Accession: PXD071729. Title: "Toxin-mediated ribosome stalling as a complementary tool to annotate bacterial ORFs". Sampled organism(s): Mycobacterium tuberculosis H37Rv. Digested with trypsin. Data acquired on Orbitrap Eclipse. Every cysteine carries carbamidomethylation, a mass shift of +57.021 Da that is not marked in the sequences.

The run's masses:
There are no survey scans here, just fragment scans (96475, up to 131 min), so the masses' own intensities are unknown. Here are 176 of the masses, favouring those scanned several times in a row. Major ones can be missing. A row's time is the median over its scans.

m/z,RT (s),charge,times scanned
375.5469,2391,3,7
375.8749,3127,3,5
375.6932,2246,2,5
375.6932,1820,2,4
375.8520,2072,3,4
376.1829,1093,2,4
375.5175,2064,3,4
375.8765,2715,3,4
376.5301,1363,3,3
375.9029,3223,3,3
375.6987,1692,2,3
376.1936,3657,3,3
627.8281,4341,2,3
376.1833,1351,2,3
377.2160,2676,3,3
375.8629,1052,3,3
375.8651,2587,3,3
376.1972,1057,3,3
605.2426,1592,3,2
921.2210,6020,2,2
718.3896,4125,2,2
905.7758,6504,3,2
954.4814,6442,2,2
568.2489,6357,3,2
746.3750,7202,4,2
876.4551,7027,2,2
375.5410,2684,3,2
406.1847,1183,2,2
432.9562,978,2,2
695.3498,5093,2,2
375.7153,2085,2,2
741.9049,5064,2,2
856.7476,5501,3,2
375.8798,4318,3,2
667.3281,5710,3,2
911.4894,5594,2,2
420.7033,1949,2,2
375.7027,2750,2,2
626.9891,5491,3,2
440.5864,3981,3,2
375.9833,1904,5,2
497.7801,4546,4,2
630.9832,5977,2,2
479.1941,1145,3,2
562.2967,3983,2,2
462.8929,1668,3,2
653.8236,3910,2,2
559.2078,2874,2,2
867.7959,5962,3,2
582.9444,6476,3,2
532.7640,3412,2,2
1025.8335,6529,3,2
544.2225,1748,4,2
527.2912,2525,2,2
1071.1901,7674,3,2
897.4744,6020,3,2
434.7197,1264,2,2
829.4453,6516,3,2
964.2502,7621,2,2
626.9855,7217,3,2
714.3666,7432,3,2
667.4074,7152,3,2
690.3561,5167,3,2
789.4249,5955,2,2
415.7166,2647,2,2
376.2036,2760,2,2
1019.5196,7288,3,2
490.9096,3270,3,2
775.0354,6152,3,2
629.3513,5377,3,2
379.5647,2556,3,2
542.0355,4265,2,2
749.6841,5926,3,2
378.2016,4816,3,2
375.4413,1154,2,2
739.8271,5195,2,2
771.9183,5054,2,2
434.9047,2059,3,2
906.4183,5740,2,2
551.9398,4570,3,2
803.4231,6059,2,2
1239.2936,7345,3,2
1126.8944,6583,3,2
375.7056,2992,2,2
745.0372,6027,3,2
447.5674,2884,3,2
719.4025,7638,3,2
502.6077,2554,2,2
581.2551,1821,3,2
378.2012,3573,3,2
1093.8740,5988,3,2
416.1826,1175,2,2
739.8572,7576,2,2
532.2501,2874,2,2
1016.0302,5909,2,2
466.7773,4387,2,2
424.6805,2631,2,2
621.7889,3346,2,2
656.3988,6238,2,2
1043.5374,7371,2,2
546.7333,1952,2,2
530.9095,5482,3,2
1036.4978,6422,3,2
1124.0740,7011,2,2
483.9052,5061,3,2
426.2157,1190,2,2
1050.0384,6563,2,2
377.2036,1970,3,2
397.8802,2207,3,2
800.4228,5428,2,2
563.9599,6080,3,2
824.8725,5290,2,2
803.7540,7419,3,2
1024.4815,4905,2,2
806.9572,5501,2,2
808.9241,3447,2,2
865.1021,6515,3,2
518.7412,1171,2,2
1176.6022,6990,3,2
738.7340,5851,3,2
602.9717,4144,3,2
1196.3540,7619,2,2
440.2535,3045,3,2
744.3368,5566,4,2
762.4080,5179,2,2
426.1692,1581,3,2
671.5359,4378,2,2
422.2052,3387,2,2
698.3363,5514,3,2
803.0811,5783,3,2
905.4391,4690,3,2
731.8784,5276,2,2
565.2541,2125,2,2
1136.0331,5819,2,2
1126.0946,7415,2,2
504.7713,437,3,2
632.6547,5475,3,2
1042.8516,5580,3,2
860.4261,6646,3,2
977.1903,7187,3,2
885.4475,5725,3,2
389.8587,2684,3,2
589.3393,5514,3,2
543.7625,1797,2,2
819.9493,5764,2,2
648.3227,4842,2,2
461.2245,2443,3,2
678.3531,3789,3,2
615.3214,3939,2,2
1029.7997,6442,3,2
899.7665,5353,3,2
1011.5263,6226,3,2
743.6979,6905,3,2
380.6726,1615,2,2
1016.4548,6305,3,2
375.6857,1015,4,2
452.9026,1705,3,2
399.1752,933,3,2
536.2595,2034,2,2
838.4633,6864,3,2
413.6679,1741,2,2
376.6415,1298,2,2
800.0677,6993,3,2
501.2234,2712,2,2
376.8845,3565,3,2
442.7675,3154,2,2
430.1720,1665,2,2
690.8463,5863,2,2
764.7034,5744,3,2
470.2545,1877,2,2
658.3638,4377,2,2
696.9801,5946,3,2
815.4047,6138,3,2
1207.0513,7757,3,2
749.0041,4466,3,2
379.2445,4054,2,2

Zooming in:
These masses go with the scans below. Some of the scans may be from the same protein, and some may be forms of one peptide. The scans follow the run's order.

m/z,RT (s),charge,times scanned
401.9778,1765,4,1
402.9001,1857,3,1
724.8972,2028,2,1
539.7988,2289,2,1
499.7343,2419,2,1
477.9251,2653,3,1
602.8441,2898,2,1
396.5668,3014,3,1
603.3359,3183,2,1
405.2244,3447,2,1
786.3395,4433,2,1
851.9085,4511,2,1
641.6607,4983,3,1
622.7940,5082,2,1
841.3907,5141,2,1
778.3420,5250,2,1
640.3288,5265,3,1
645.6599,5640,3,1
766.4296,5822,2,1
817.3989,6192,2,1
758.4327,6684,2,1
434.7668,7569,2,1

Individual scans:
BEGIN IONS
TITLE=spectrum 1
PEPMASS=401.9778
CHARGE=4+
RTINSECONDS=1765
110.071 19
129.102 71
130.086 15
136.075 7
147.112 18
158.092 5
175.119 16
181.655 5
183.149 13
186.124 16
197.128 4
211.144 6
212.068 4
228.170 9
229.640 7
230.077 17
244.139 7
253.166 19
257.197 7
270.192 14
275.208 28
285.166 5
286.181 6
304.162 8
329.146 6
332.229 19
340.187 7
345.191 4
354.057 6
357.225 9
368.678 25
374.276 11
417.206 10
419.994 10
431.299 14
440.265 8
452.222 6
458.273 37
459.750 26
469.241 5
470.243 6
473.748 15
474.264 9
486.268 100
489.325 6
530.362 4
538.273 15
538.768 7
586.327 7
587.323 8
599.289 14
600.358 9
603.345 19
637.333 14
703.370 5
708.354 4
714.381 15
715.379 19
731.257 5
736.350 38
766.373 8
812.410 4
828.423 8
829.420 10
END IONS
Ions assigned: y1 +K = 147.112, y2 +K = 275.208, y3 +G = 332.229, y4 +V = 431.299, y5 +V = 530.362, b2 +RQ = 285.166, b4 +NA = 470.243, b5 +E = 599.289, b6 +H = 736.350, b6 2+ = 368.678, b7 2+ +P = 417.206, b8 2+ +I = 473.748, b9 2+ +E = 538.273, b11 2+ +VV = 637.333, y1-H2O = 129.102, y1-NH3 = 130.086, y2-H2O = 257.197, a6 = 708.354, internal-PIE = 340.187, imm(H) = 110.071
Top hit: RQNAEHPIEVVGKK (prob. 99%)
Source protein: Ketol-acid reductoisomerase (NADP(+)) (ilvC, P9WKJ7)
Apparently also in the isolation window: LRSEIDNVKK/3 at m/z 401.24, with b2 = 270.192, b3 = 357.225, y3 = 374.276, b4 = 486.268, y5 = 603.345, b6 = 714.381, b7 = 828.423

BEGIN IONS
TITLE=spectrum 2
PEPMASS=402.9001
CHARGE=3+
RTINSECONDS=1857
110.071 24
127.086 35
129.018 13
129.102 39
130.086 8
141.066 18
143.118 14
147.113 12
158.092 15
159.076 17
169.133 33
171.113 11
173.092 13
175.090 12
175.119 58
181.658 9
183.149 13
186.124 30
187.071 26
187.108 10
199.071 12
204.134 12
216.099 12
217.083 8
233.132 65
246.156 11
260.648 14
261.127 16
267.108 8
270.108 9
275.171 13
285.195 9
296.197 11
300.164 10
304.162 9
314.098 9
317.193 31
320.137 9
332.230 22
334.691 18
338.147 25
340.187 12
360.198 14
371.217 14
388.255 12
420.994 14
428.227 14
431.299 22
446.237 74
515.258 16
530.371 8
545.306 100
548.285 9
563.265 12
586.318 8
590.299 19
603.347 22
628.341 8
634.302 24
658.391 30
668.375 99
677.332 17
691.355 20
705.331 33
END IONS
Compared with scan 1, this peptide measures about 398.20 Da lighter. Recurring here: scan 1's y1, y3, y4 and y5. Moved by the same mass: that scan's b6 to 338.147 (b3 here).
Ions assigned: y1 +K = 147.113, y3 +GK = 332.230, y4 +V = 431.299, y5 +V = 530.371, b3 +AEH = 338.147, b5 +PI = 548.285, b6 +E = 677.332, y1-H2O = 129.102, y1-NH3 = 130.086, b3-H2O = 320.137, a2 = 173.092, imm(H) = 110.071
Top hit: AEHPIEVVGKK (prob. 90%)
Source protein: Ketol-acid reductoisomerase (NADP(+)) (ilvC, P9WKJ7)

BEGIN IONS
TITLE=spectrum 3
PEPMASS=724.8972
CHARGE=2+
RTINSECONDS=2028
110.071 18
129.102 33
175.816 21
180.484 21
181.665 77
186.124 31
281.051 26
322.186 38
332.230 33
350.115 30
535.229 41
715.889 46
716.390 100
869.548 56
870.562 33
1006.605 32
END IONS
Ions assigned: y3 +GKK = 332.230, y8 = 869.548, y9 +H = 1006.605, y1-H2O = 129.102, parent-H2O 2+ = 715.889, parent-NH3 2+ = 716.390, internal-GK = 186.124, imm(H) = 110.071
Top hit: QNAEHPIEVVGKK (prob. 90%)
Source protein: Ketol-acid reductoisomerase (NADP(+)) (ilvC, P9WKJ7)

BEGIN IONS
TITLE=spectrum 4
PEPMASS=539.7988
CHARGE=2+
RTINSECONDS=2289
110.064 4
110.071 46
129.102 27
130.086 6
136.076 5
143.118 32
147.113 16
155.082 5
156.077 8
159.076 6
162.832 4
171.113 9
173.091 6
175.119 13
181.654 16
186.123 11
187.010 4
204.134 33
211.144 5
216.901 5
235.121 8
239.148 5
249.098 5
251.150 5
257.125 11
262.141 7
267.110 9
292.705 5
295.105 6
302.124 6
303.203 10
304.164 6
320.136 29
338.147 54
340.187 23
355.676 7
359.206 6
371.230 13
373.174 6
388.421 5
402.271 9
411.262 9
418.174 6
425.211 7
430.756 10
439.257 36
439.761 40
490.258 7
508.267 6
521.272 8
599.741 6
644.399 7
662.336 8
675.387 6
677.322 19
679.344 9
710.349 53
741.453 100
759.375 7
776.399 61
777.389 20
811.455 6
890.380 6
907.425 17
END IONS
Against scan 2, this peptide measures about 128.10 Da lighter. The peaks in common include scan 2's b3, b6 and y1. Shifted by that mass: that scan's y3 to 204.134 (y2 here), y4 to 303.203 (y3 here), y5 to 402.271 (y4 here).
Ions assigned: y1 +K = 147.113, y2 +G = 204.134, y3 +V = 303.203, y4 +V = 402.271, y6 +IE = 644.399, y7 +P = 741.453, y7 2+ = 371.230, y8 2+ +H = 439.761, b3 +AEH = 338.147, b6 +PIE = 677.322, b7 +V = 776.399, y1-H2O = 129.102, y1-NH3 = 130.086, y2-H2O = 186.123, y8-H2O 2+ = 430.756, b3-H2O = 320.136, a2 = 173.091, internal-PI = 211.144, internal-HP = 235.121, internal-EH-H2O = 249.098, internal-EH = 267.110, internal-PIE = 340.187, internal-PIEV = 439.257, imm(H) = 110.071
Top hit: AEHPIEVVGK (prob. 99%)
Source protein: Ketol-acid reductoisomerase (NADP(+)) (ilvC, P9WKJ7)

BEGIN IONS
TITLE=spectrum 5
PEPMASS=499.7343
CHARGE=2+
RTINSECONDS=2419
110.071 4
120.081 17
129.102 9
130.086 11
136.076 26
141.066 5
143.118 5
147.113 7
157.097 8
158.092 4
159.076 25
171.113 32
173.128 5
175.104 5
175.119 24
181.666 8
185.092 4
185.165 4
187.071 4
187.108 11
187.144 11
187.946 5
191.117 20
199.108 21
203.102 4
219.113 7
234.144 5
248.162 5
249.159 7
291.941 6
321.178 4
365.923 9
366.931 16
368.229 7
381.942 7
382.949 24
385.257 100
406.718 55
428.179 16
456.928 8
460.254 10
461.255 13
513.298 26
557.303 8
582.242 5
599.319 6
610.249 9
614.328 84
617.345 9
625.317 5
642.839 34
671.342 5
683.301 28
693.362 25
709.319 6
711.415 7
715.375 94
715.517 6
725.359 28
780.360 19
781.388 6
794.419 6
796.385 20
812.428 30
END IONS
Ions assigned: y1 +K = 147.113, y2 +T = 248.162, y5 +CSD = 610.249, y6 +V = 709.319, y7 +A = 780.360, b2 +AF = 219.113, y1-H2O = 129.102, y1-NH3 = 130.086, a2 = 191.117, imm(F) = 120.081
Top hit: AFAVCSDTK (prob. 90%)
Source protein: Helicase ATP-binding domain-containing protein (Rv2024c, O53470)
Apparently also in the isolation window: DAPTGGDPLR/2 at m/z 499.75, with y1 = 175.119, b2 = 187.071, y3 = 385.257, y5 = 557.303, y6 = 614.328, y7 = 715.375, y8 = 812.428

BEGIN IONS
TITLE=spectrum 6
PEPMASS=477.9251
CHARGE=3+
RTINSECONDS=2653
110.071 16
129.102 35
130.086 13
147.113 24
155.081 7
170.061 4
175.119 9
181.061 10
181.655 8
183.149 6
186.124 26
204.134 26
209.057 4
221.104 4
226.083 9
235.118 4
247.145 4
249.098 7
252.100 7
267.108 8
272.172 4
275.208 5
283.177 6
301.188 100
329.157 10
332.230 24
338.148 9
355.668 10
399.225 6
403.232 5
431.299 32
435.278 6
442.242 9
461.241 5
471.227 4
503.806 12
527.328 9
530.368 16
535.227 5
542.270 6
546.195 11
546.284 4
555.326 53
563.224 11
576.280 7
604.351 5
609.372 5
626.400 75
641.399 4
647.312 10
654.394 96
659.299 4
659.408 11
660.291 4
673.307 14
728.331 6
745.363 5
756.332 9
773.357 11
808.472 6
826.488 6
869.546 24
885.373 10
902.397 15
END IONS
Compared with scan 1, this peptide measures about 173.13 Da lighter. The peaks in common include that scan's y1, y2, y3, y4 and y5. Moved by the same mass: that scan's b6 to 563.224 (b5 here).
Ions assigned: y1 +K = 147.113, y2 +K = 275.208, y3 +G = 332.230, y4 +V = 431.299, y5 +V = 530.368, y6 +E = 659.408, y8 +PI = 869.546, y8 2+ = 435.278, y9 2+ +H = 503.806, b2 +(pyro)-QN = 226.083, b5 +AEH = 563.224, b7 +PI = 773.357, b8 +E = 902.397, y1-H2O = 129.102, y1-NH3 = 130.086, y6-H2O = 641.399, b2-NH3 = 209.057, b5-NH3 = 546.195, b7-NH3 = 756.332, b8-NH3 = 885.373, a5 = 535.227, a7 = 745.363, internal-AEH = 338.148, imm(H) = 110.071
Top hit: (pyro)-QNAEHPIEVVGKK (prob. 99%)
Source protein: Ketol-acid reductoisomerase (NADP(+)) (ilvC, P9WKJ7)
Apparently also in the isolation window: RGDLLVPGK/2 at m/z 477.79, with y2 = 204.134, y3 = 301.188, b3 = 329.157, b4 = 442.242, b5 = 555.326, b6 = 654.394, b8 = 808.472

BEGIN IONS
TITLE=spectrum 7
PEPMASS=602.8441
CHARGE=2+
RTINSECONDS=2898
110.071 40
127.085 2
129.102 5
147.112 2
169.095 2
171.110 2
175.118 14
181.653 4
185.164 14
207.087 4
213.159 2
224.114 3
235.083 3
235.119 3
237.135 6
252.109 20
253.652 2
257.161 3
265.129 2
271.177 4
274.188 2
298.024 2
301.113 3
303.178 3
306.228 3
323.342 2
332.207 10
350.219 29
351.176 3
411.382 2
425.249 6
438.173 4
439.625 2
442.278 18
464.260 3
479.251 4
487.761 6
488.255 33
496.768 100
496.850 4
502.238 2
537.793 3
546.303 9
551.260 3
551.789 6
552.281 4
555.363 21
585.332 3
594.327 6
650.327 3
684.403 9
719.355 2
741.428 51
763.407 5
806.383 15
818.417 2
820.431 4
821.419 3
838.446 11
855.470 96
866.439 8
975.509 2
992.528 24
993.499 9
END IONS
Ions assigned: y1 +R = 175.118, y2 +V = 274.188, y4 +PA = 442.278, y5 +L = 555.363, y6 +E = 684.403, y7 +G = 741.428, y8 +N = 855.470, y9 +H = 992.528, y9 2+ = 496.768, y10 2+ +V = 546.303, b2 +LV = 213.159, b3 +H = 350.219, b4 +N = 464.260, b6 +GE = 650.327, b7 +L = 763.407, y2-NH3 = 257.161, y4-NH3 = 425.249, y8-NH3 = 838.446, y9-NH3 = 975.509, y9-H2O 2+ = 487.761, y9-NH3 2+ = 488.255, y10-NH3 2+ = 537.793, b3-H2O = 332.207, a2 = 185.164, parent-NH3 2+ = 594.327, internal-HN-CO = 224.114, internal-VH = 237.135, internal-HN = 252.109, internal-NGE = 301.113, internal-VHN = 351.176, internal-HNGE = 438.173, imm(H) = 110.071
Top hit: LVHNGELPAVR (prob. 99%)
Source protein: Putative DNA-binding protein Rv0500A (Rv0500A, P9WKT7)

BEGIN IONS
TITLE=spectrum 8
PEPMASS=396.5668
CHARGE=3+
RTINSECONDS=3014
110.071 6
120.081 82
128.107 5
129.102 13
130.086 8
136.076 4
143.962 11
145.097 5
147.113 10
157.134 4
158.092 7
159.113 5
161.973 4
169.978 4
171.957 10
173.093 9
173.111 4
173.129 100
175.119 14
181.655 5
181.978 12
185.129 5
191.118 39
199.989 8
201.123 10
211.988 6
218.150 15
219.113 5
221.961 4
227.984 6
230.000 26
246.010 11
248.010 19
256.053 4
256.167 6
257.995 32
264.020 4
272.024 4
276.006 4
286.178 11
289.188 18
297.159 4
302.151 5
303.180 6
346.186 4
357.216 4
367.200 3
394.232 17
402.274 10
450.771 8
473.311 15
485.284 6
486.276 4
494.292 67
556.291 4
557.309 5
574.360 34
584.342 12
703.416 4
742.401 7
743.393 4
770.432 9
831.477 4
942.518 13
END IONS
Ions assigned: y1 +R = 175.119, y7 = 703.416, y9 +AG = 831.477, y10 2+ +R = 494.292, b2 +SL = 201.123, b5 +RAG = 485.284, b6 +V = 584.342, b10 = 942.518, y1-NH3 = 158.092, y8-NH3 = 743.393, a2 = 173.129, internal-GVV = 256.167, internal-VVS = 286.178
Top hit: SLRAGVVSTAAR (prob. 95%)
Source protein: Uncharacterized protein (ERS007657_00551, A0A0T7PC80)

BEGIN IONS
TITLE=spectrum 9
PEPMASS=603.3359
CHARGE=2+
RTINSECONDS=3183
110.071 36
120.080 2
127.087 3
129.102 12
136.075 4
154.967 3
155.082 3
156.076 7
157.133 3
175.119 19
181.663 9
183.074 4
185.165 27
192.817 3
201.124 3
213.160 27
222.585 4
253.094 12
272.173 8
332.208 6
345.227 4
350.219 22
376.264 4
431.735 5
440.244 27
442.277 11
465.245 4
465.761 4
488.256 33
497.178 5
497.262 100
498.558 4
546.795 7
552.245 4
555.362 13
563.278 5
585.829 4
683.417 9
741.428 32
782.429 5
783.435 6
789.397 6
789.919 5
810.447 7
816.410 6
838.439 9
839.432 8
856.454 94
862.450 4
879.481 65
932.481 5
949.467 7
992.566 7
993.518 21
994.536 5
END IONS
Relative to scan 7, this peptide measures about 0.98 Da heavier. Shared peaks include scan 7's b2, b3, y1, y4, y5 and y7. Moved by the same mass, divided by the ion's charge: that scan's b4 to 465.245, y8 to 856.454, y9 to 993.518, y9 2+ to 497.262, y10 2+ to 546.795.
Ions assigned: y1 +R = 175.119, y3 +AV = 345.227, y4 +P = 442.277, y5 +L = 555.362, y7 +GE = 741.428, y8 +N(deam) = 856.454, y9 +H = 993.518, y9 2+ = 497.262, y10 2+ +V = 546.795, b2 +LV = 213.160, b3 +H = 350.219, b4 +N(deam) = 465.245, b9 = 932.481, y8-H2O = 838.439, y8-NH3 = 839.432, y9-H2O 2+ = 488.256, b3-H2O = 332.208, a2 = 185.165, internal-HN(deam) = 253.094, imm(H) = 110.071
Top hit: LVHN(deam)GELPAVR (prob. 99%)
Source protein: Putative DNA-binding protein Rv0500A (Rv0500A, P9WKT7)

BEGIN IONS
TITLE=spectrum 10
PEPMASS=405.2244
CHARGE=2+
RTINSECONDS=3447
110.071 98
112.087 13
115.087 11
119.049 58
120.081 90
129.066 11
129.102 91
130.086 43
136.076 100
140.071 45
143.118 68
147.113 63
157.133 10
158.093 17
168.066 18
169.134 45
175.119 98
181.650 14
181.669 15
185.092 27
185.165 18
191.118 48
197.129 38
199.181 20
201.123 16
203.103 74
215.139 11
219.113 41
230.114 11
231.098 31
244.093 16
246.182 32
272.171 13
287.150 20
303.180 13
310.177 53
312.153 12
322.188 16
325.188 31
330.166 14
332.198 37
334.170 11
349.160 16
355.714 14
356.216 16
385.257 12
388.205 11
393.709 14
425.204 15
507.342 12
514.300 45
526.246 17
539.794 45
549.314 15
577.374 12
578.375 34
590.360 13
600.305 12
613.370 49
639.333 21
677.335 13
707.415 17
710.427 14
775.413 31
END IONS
Ions assigned: y1 +K = 147.113, y2 +Y = 310.177, y3 +D = 425.204, y4 +T = 526.246, y5 +L = 639.333, y1-H2O = 129.102, y1-NH3 = 130.086, a2 = 143.118, imm(Y) = 136.076
Top hit: GLLTDYK (prob. 99%)
Source protein: Helicase ATP-binding domain-containing protein (Rv2024c, O53470)

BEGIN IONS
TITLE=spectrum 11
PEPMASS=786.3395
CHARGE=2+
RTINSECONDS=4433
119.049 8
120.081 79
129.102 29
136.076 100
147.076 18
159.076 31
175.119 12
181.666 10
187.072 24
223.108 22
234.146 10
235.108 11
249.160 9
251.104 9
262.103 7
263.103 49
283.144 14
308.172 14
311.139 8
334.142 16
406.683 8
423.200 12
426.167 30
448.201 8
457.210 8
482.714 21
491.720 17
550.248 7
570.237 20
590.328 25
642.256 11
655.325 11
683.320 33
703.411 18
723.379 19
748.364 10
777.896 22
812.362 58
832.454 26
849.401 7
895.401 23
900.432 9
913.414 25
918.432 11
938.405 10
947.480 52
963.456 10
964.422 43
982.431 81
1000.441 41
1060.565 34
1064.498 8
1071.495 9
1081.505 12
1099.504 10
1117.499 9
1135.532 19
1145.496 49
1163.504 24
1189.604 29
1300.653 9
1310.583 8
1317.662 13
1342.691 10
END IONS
Ions assigned: y2 +AG = 147.076, y3 +D = 262.103, b3 +AVH = 308.172, b4 +D = 423.200, b5 +M(ox) = 570.237, b6 +L = 683.320, b7 +E = 812.362, b7 2+ = 406.683, b8 +T = 913.414, b8 2+ = 457.210, b9 +S = 1000.441, b10 +Y = 1163.504, b11 +F = 1310.583, b7-CH4SO = 748.364, b8-H2O = 895.401, b8-H2O 2+ = 448.201, b9-H2O = 982.431, b9-H2O 2+ = 491.720, b10-CH4SO = 1099.504, b10-H2O = 1145.496, a6 = 655.325, internal-DA-CO = 159.076, internal-DA = 187.072, internal-SY-CO = 223.108, internal-FD-CO = 235.108, internal-SY = 251.104, internal-FD = 263.103, internal-YF-CO = 283.144, internal-YF = 311.139, internal-FDA = 334.142, internal-YFD = 426.167, imm(F) = 120.081, imm(Y) = 136.076
Top hit: AVHDM(ox)LETSYFDAG (prob. 99%)
Source protein: Putative DNA-binding protein Rv0500A (Rv0500A, P9WKT7)

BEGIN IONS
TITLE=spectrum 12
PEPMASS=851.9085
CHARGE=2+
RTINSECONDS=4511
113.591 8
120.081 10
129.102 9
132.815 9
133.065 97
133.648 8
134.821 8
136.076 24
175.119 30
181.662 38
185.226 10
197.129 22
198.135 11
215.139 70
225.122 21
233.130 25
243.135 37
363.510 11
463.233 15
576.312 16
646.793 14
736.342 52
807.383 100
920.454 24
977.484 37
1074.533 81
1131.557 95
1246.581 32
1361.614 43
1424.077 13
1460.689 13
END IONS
Ions assigned: y1 +R = 175.119, y4 +NSS = 463.233, y5 +L = 576.312, y6 +C = 736.342, y7 +A = 807.383, y8 +L = 920.454, y9 +G = 977.484, y10 +P = 1074.533, y11 +G = 1131.557, y12 +D = 1246.581, y13 +D = 1361.614, y14 +V = 1460.689, b2 +EL = 243.135, b2-H2O = 225.122, a2 = 215.139
Top hit: ELVDDGPGLACLNSSR (prob. 99%)
Source protein: Helicase ATP-binding domain-containing protein (Rv2024c, O53470)

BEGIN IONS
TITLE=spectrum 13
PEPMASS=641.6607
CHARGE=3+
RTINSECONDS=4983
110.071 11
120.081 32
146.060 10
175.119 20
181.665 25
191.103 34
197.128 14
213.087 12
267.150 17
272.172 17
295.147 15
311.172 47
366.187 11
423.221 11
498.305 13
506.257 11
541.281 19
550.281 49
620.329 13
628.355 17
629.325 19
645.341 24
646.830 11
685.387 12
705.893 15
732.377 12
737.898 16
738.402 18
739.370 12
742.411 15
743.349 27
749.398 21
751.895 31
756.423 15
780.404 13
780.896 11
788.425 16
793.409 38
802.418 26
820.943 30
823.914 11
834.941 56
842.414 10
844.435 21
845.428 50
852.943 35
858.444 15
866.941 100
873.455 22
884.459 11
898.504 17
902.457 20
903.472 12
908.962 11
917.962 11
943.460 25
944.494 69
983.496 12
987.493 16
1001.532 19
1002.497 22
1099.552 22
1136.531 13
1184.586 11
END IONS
Ions assigned: y2 +TA = 191.103, y8 = 902.457, y9 +V = 1001.532, b4 = 498.305, b5 +M(ox) = 645.341, b6 +S = 732.377, b9 +W(kyn)VD = 1136.531, b10 2+ +R = 646.830, b12 2+ +PI = 751.895, b13 2+ +T = 802.418, b14 2+ +E = 866.941, y8-H2O = 884.459, b7-CH4SO = 858.444, b13-H2O 2+ = 793.409, b15-NH3 2+ = 908.962, parent-CH4SO 3+ = 620.329
Top hit: LRDLM(ox)SW(kyn)VDRPITETA (prob. 90%)
Source protein: Ketol-acid reductoisomerase (NADP(+)) (ilvC, P9WKJ7)

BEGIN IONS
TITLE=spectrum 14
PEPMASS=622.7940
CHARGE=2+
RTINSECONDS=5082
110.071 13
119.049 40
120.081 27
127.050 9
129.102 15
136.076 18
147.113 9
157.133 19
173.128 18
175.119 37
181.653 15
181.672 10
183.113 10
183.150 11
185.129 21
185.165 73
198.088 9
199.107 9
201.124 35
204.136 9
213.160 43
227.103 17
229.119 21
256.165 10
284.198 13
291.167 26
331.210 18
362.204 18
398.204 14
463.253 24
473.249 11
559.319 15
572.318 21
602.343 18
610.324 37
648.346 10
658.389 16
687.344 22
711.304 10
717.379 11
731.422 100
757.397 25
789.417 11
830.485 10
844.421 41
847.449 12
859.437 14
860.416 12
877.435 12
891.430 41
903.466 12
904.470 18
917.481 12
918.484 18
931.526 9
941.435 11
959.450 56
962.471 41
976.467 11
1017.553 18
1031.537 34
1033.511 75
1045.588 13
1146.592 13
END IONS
Ions assigned: y1 +K = 147.113, y2 +G = 204.136, y3 +S = 291.167, y4 +A = 362.204, y5 +T = 463.253, y6 +F = 610.324, y7 +F = 757.397, y8 +S = 844.421, y9 +D = 959.450, y1-H2O = 129.102, y9-H2O = 941.435, imm(F) = 120.081
Top hit: GDIDSFFTASGK (prob. 99%)
Source protein: Helicase ATP-binding domain-containing protein (Rv2024c, O53470)

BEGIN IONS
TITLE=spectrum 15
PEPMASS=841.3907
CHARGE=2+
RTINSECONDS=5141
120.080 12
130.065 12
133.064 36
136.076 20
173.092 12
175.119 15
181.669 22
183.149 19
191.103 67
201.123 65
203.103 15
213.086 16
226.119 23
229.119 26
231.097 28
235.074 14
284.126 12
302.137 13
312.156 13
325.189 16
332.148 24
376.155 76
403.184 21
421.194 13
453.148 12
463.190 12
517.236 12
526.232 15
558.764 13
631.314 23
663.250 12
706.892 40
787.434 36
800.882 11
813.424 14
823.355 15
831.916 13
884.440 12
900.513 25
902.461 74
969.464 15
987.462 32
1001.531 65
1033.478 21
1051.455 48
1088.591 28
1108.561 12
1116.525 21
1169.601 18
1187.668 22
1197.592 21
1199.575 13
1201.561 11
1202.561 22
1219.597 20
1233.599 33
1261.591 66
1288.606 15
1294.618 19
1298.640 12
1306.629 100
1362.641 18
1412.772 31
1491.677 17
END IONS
Compared with scan 13, this peptide measures about 241.19 Da lighter. The peaks in common include scan 13's y2, y8 and y9. Moved by the same mass, divided by the ion's charge: that scan's b10 2+ to 526.232 (b8 2+ here).
Ions assigned: y2 +TA = 191.103, y4 +TE = 421.194, y7 +RPI = 787.434, y8 +D = 902.461, y9 +V = 1001.531, y10 +W(diox) = 1219.597, y11 +S = 1306.629, b2 +DL = 229.119, b3 +M(ox) = 376.155, b4 +S = 463.190, b8 = 1051.455, b8 2+ = 526.232, b10 +PI = 1261.591, b11 +T = 1362.641, b12 +E = 1491.677, y2-H2O = 173.092, y3-H2O = 302.137, y4-H2O = 403.184, y10-NH3 = 1202.561, b3-CH4SO = 312.156, b5-H2O = 663.250, b8-CH4SO = 987.462, b10-CH4SO = 1197.592, b11-CH4SO = 1298.640, a2 = 201.123, a10 = 1233.599, internal-TE-CO = 203.103, internal-TE-H2O = 213.086, internal-TE = 231.097, internal-M(ox)S = 235.074, internal-TET = 332.148, internal-M(ox)SW(diox) = 453.148
Top hit: DLM(ox)SW(diox)VDRPITETA (prob. 90%)
Source protein: Ketol-acid reductoisomerase (NADP(+)) (ilvC, P9WKJ7)

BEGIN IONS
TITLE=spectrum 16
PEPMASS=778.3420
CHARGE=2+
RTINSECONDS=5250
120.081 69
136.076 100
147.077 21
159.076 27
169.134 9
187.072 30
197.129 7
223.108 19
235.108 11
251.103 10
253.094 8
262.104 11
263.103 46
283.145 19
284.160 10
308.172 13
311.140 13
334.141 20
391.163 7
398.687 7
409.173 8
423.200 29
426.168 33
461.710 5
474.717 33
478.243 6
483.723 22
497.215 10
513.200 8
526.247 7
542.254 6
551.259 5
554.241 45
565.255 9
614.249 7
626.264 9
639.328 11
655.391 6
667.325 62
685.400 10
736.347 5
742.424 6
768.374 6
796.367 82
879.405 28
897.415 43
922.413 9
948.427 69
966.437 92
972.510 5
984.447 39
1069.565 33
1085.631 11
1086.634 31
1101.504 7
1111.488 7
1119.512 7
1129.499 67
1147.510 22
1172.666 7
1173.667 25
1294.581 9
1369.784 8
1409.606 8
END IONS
Compared with scan 11, this peptide measures about 16.00 Da lighter. Recurring here: that scan's b3, b4, y2 and y3. Shifted by that mass, divided by the ion's charge: scan 11's b5 to 554.241, b6 to 667.325, b7 to 796.367, b7 2+ to 398.687, b8 to 897.415.
Ions assigned: y2 +AG = 147.077, y3 +D = 262.104, y4 +F = 409.173, b3 +AVH = 308.172, b4 +D = 423.200, b5 +M = 554.241, b6 +L = 667.325, b7 +E = 796.367, b7 2+ = 398.687, b8 +T = 897.415, b9 +S = 984.447, b10 +Y = 1147.510, b11 +F = 1294.581, b12 +D = 1409.606, y4-H2O = 391.163, b8-H2O = 879.405, b9-H2O = 966.437, b9-H2O 2+ = 483.723, b10-H2O = 1129.499, b10-H2O 2+ = 565.255, a5 = 526.247, a6 = 639.328, a7 = 768.374, a10 = 1119.512, internal-DA-CO = 159.076, internal-DA = 187.072, internal-SY-CO = 223.108, internal-FD-CO = 235.108, internal-SY = 251.103, internal-HD = 253.094, internal-FD = 263.103, internal-YF-CO = 283.145, internal-YF = 311.140, internal-FDA = 334.141, internal-YFD = 426.168, internal-HDML = 497.215, internal-SYFD = 513.200, imm(F) = 120.081, imm(Y) = 136.076
Top hit: AVHDMLETSYFDAG (prob. 99%)
Source protein: Putative DNA-binding protein Rv0500A (Rv0500A, P9WKT7)
Apparently also in the isolation window: IAAAAGAVAAVAEQAPTESPAAAAVR/3 at m/z 778.75, with y7 = 655.391, y8 = 742.424, y10 = 972.510, y11 = 1069.565

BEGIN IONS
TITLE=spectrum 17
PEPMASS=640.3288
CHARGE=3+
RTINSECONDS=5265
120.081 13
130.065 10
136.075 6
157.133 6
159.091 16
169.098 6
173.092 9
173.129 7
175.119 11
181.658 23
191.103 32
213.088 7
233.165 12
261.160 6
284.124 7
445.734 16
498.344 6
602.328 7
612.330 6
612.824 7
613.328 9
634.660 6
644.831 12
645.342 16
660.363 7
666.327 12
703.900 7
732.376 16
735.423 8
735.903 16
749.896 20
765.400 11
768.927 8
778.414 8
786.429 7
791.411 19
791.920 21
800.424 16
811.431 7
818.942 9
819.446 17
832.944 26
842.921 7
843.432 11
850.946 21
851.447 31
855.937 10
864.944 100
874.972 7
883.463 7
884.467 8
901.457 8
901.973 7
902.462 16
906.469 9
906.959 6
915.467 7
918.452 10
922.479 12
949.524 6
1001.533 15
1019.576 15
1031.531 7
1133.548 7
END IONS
Relative to scan 13, the neutral mass is about 4.00 Da lighter. Recurring here: scan 13's b5, b6, y2, y8 and y9. Shifted by that mass, divided by the ion's charge: that scan's b10 2+ to 644.831, b12 2+ to 749.896, b13 2+ to 800.424, b14 2+ to 864.944.
Ions assigned: y2 +TA = 191.103, y8 = 902.462, y9 +V = 1001.533, b5 = 645.342, b6 +S = 732.376, b7 +W = 918.452, b10 2+ +VDR = 644.831, b12 2+ +PI = 749.896, b13 2+ +T = 800.424, b14 2+ +E = 864.944, b15 2+ +T = 915.467, y2-H2O = 173.092, y6-H2O = 613.328, b13-H2O 2+ = 791.411, b14-H2O 2+ = 855.937, b15-H2O 2+ = 906.469, b15-NH3 2+ = 906.959, parent-NH3 3+ = 634.660, imm(W) = 159.091
Top hit: LRDLM(ox)SWVDRPITETA (prob. 99%)
Source protein: Ketol-acid reductoisomerase (NADP(+)) (ilvC, P9WKJ7)

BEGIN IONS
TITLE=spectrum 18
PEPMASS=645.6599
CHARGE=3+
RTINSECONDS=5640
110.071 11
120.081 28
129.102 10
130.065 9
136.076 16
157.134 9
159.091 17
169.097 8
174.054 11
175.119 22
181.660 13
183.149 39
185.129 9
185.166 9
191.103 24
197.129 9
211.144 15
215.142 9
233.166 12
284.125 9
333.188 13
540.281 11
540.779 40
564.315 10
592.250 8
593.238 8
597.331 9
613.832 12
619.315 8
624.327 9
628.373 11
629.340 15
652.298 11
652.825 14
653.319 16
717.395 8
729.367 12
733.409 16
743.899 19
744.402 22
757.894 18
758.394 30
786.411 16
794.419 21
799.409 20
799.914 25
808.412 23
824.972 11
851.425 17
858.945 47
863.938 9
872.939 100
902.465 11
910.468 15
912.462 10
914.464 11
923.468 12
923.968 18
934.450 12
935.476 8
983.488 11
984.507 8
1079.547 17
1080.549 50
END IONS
Compared with scan 17, this peptide measures about 15.99 Da heavier. Shared peaks include scan 17's y2 and y8. Moved by the same mass, divided by the ion's charge: that scan's b7 to 934.450, b10 2+ to 652.825, b12 2+ to 757.894, b13 2+ to 808.412, b14 2+ to 872.939.
Ions assigned: y2 +TA = 191.103, y8 = 902.465, b5 = 629.340, b7 +SW(diox) = 934.450, b10 2+ +VDR = 652.825, b12 2+ +PI = 757.894, b13 2+ +T = 808.412, b14 2+ +E = 872.939, b15 2+ +T = 923.468, y9-NH3 = 984.507, b13-H2O 2+ = 799.409, b13-NH3 2+ = 799.914, b14-H2O 2+ = 863.938, b15-H2O 2+ = 914.464, imm(W) = 159.091, b12 2+ iso1 = 758.394, b15 2+ iso1 = 923.968
Top hit: LRDLMSW(diox)VDRPITETA (prob. 85%)
Source protein: Ketol-acid reductoisomerase (NADP(+)) (ilvC, P9WKJ7)

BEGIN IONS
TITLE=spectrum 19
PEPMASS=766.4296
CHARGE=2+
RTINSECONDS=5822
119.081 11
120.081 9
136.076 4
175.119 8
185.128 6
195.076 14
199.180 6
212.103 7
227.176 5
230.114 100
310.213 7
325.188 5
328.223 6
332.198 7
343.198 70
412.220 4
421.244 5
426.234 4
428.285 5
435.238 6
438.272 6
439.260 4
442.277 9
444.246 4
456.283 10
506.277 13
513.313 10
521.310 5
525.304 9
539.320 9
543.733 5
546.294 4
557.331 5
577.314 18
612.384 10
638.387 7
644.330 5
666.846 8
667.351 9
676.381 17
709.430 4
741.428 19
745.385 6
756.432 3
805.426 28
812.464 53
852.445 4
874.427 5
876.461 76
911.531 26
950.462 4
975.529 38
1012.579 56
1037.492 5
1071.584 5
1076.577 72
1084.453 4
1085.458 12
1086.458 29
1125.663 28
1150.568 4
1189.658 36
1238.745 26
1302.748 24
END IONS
Ions assigned: y1 +R = 175.119, y3 +LM(ox) = 435.238, y4 +A = 506.277, y5 +A = 577.314, y6 +V = 676.381, y7 +E = 805.426, y8 +A = 876.461, y9 +V = 975.529, y10 +T = 1076.577, y11 +L = 1189.658, y12 +L = 1302.748, b2 +TQ = 230.114, b3 +L = 343.198, b4 +L = 456.283, b5 +T = 557.331, y4-CH4SO = 442.277, y5-CH4SO = 513.313, y6-CH4SO = 612.384, y7-CH4SO = 741.428, y8-CH4SO = 812.464, y9-CH4SO = 911.531, y10-CH4SO = 1012.579, y11-CH4SO = 1125.663, y12-CH4SO = 1238.745, b2-H2O = 212.103, b3-H2O = 325.188, b4-H2O = 438.272, b4-NH3 = 439.260, b5-H2O = 539.320, b6-H2O = 638.387, b7-H2O = 709.430, a4 = 428.285, internal-AL = 185.128, internal-LL-CO = 199.180, internal-LL = 227.176, internal-LLT-H2O = 310.213, internal-LLT = 328.223
Top hit: TQLLTVAEVAALM(ox)R (prob. 99%)
Source protein: Putative DNA-binding protein Rv0500A (Rv0500A, P9WKT7)

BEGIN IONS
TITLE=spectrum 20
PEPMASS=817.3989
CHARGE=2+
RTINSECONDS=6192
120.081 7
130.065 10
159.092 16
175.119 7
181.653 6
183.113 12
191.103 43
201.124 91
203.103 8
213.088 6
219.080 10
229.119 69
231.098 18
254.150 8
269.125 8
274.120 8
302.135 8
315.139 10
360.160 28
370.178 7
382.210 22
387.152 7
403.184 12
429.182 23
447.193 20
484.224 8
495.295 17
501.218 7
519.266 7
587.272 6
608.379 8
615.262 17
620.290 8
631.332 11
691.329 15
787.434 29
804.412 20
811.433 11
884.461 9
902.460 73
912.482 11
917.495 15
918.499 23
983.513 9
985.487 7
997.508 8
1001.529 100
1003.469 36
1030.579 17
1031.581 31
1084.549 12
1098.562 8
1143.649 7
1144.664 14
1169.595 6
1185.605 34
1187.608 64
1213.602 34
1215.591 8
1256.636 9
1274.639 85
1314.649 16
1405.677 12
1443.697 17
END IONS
Against scan 15, this peptide measures about 47.98 Da lighter. Recurring here: that scan's b2, y2, y7, y8 and y9. Moved by the same mass: scan 15's b8 to 1003.469, b10 to 1213.602, b11 to 1314.649, b12 to 1443.697.
Ions assigned: y2 +TA = 191.103, y6 = 631.332, y7 +R = 787.434, y8 +D = 902.460, y9 +V = 1001.529, y10 +W = 1187.608, y11 +S = 1274.639, y12 +M = 1405.677, b2 +DL = 229.119, b3 +M = 360.160, b4 +S = 447.193, b8 = 1003.469, b10 +PI = 1213.602, b11 +T = 1314.649, b12 +E = 1443.697, y3-H2O = 302.135, y4-H2O = 403.184, y9-H2O = 983.513, y10-H2O = 1169.595, y11-H2O = 1256.636, b4-H2O = 429.182, b5-H2O = 615.262, a2 = 201.124, a10 = 1185.605, internal-TE-CO = 203.103, internal-TE-H2O = 213.088, internal-MS = 219.080, internal-TE = 231.098, internal-SW = 274.120, imm(W) = 159.092
Top hit: DLMSWVDRPITETA (prob. 99%)
Source protein: Ketol-acid reductoisomerase (NADP(+)) (ilvC, P9WKJ7)

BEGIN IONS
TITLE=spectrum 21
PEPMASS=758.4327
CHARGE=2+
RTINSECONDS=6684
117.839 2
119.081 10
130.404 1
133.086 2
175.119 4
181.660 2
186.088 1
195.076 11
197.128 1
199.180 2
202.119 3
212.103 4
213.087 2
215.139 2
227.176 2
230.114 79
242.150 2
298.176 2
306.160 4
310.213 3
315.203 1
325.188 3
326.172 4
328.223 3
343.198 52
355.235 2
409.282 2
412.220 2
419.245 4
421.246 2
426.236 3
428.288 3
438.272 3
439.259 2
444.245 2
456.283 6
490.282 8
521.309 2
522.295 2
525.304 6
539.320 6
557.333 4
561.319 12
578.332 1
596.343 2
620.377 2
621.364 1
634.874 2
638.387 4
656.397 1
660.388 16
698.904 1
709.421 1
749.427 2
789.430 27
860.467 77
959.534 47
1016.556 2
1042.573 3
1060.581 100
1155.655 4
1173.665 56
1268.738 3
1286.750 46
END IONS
Against scan 19, this peptide measures about 15.99 Da lighter. The peaks in common include that scan's b2, b3, b4, b5 and y1. Moved by the same mass: that scan's y3 to 419.245, y4 to 490.282, y5 to 561.319, y6 to 660.388, y7 to 789.430.
Ions assigned: y1 +R = 175.119, y2 +M = 306.160, y3 +L = 419.245, y4 +A = 490.282, y5 +A = 561.319, y6 +V = 660.388, y7 +E = 789.430, y8 +A = 860.467, y9 +V = 959.534, y10 +T = 1060.581, y11 +L = 1173.665, y12 +L = 1286.750, b2 +TQ = 230.114, b3 +L = 343.198, b4 +L = 456.283, b5 +T = 557.333, b6 +V = 656.397, y10-H2O = 1042.573, y11-H2O = 1155.655, y11-H2O 2+ = 578.332, y12-H2O = 1268.738, y12-H2O 2+ = 634.874, y13-H2O 2+ = 698.904, b2-H2O = 212.103, b2-NH3 = 213.087, b3-H2O = 325.188, b3-NH3 = 326.172, b4-H2O = 438.272, b4-NH3 = 439.259, b5-H2O = 539.320, b6-H2O = 638.387, b7-H2O = 709.421, a2 = 202.119, a3 = 315.203, a4 = 428.288, parent-H2O 2+ = 749.427, internal-LT-H2O = 197.128, internal-LL-CO = 199.180, internal-LT = 215.139, internal-LL = 227.176, internal-QL = 242.150, internal-LLT-H2O = 310.213, internal-LLT = 328.223, internal-QLL = 355.235
Top hit: TQLLTVAEVAALMR (prob. 99%)
Source protein: Putative DNA-binding protein Rv0500A (Rv0500A, P9WKT7)

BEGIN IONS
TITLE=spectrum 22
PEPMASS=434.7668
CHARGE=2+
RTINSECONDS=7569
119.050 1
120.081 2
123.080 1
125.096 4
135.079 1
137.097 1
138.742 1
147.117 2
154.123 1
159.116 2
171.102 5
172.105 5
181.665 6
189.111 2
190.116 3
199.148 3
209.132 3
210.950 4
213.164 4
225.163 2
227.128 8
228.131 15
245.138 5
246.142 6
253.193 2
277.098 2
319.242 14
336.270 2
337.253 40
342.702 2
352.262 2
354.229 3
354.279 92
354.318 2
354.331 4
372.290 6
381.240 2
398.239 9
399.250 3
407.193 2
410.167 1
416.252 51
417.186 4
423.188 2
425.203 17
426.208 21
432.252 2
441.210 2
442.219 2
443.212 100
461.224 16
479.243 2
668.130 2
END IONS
Ions assigned: no assignments
Top hit: not identified

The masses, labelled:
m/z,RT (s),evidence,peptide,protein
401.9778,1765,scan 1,RQNAEHPIEVVGKK,ilvC
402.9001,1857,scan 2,AEHPIEVVGKK,ilvC
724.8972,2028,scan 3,QNAEHPIEVVGKK,ilvC
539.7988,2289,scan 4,AEHPIEVVGK,ilvC
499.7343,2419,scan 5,AFAVCSDTK,Helicase ATP-binding domain-containing protein (O53470)
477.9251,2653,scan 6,(pyro)-QNAEHPIEVVGKK,ilvC
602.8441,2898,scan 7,LVHNGELPAVR,Rv0500A
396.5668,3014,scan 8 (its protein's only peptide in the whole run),SLRAGVVSTAAR,Uncharacterized protein (A0A0T7PC80) (rests on one peptide)
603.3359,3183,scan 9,LVHN(deam)GELPAVR,Rv0500A
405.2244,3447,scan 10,GLLTDYK,Helicase ATP-binding domain-containing protein (O53470)
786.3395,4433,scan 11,AVHDM(ox)LETSYFDAG,Rv0500A
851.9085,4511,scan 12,ELVDDGPGLACLNSSR,Helicase ATP-binding domain-containing protein (O53470)
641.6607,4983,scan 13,LRDLM(ox)SW(kyn)VDRPITETA,ilvC
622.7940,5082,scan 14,GDIDSFFTASGK,Helicase ATP-binding domain-containing protein (O53470)
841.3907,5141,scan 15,DLM(ox)SW(diox)VDRPITETA,ilvC
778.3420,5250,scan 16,AVHDMLETSYFDAG,Rv0500A
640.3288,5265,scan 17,LRDLM(ox)SWVDRPITETA,ilvC
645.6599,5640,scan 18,LRDLMSW(diox)VDRPITETA,ilvC
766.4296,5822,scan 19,TQLLTVAEVAALM(ox)R,Rv0500A
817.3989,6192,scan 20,DLMSWVDRPITETA,ilvC
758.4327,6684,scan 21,TQLLTVAEVAALMR,Rv0500A
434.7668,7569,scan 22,no label,-

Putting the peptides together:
- Scans 1, 2, 3, 4, 6, 13, 15, 17, 18 and 20: 6 peptides of Ketol-acid reductoisomerase (NADP(+)) (ilvC, P9WKJ7). These scans cover residues 308-337 of its 337 residues.
- Scans 5, 10, 12 and 14: 4 peptides of Helicase ATP-binding domain-containing protein (Rv2024c, O53470). These scans cover residues 91-102, 248-256, 405-411 and 496-511 of its 515 residues.
- Scans 7, 9, 11, 16, 19 and 21: 3 peptides of Putative DNA-binding protein Rv0500A (Rv0500A, P9WKT7). These scans cover residues 22-35, 44-54 and 65-78 of its 78 residues.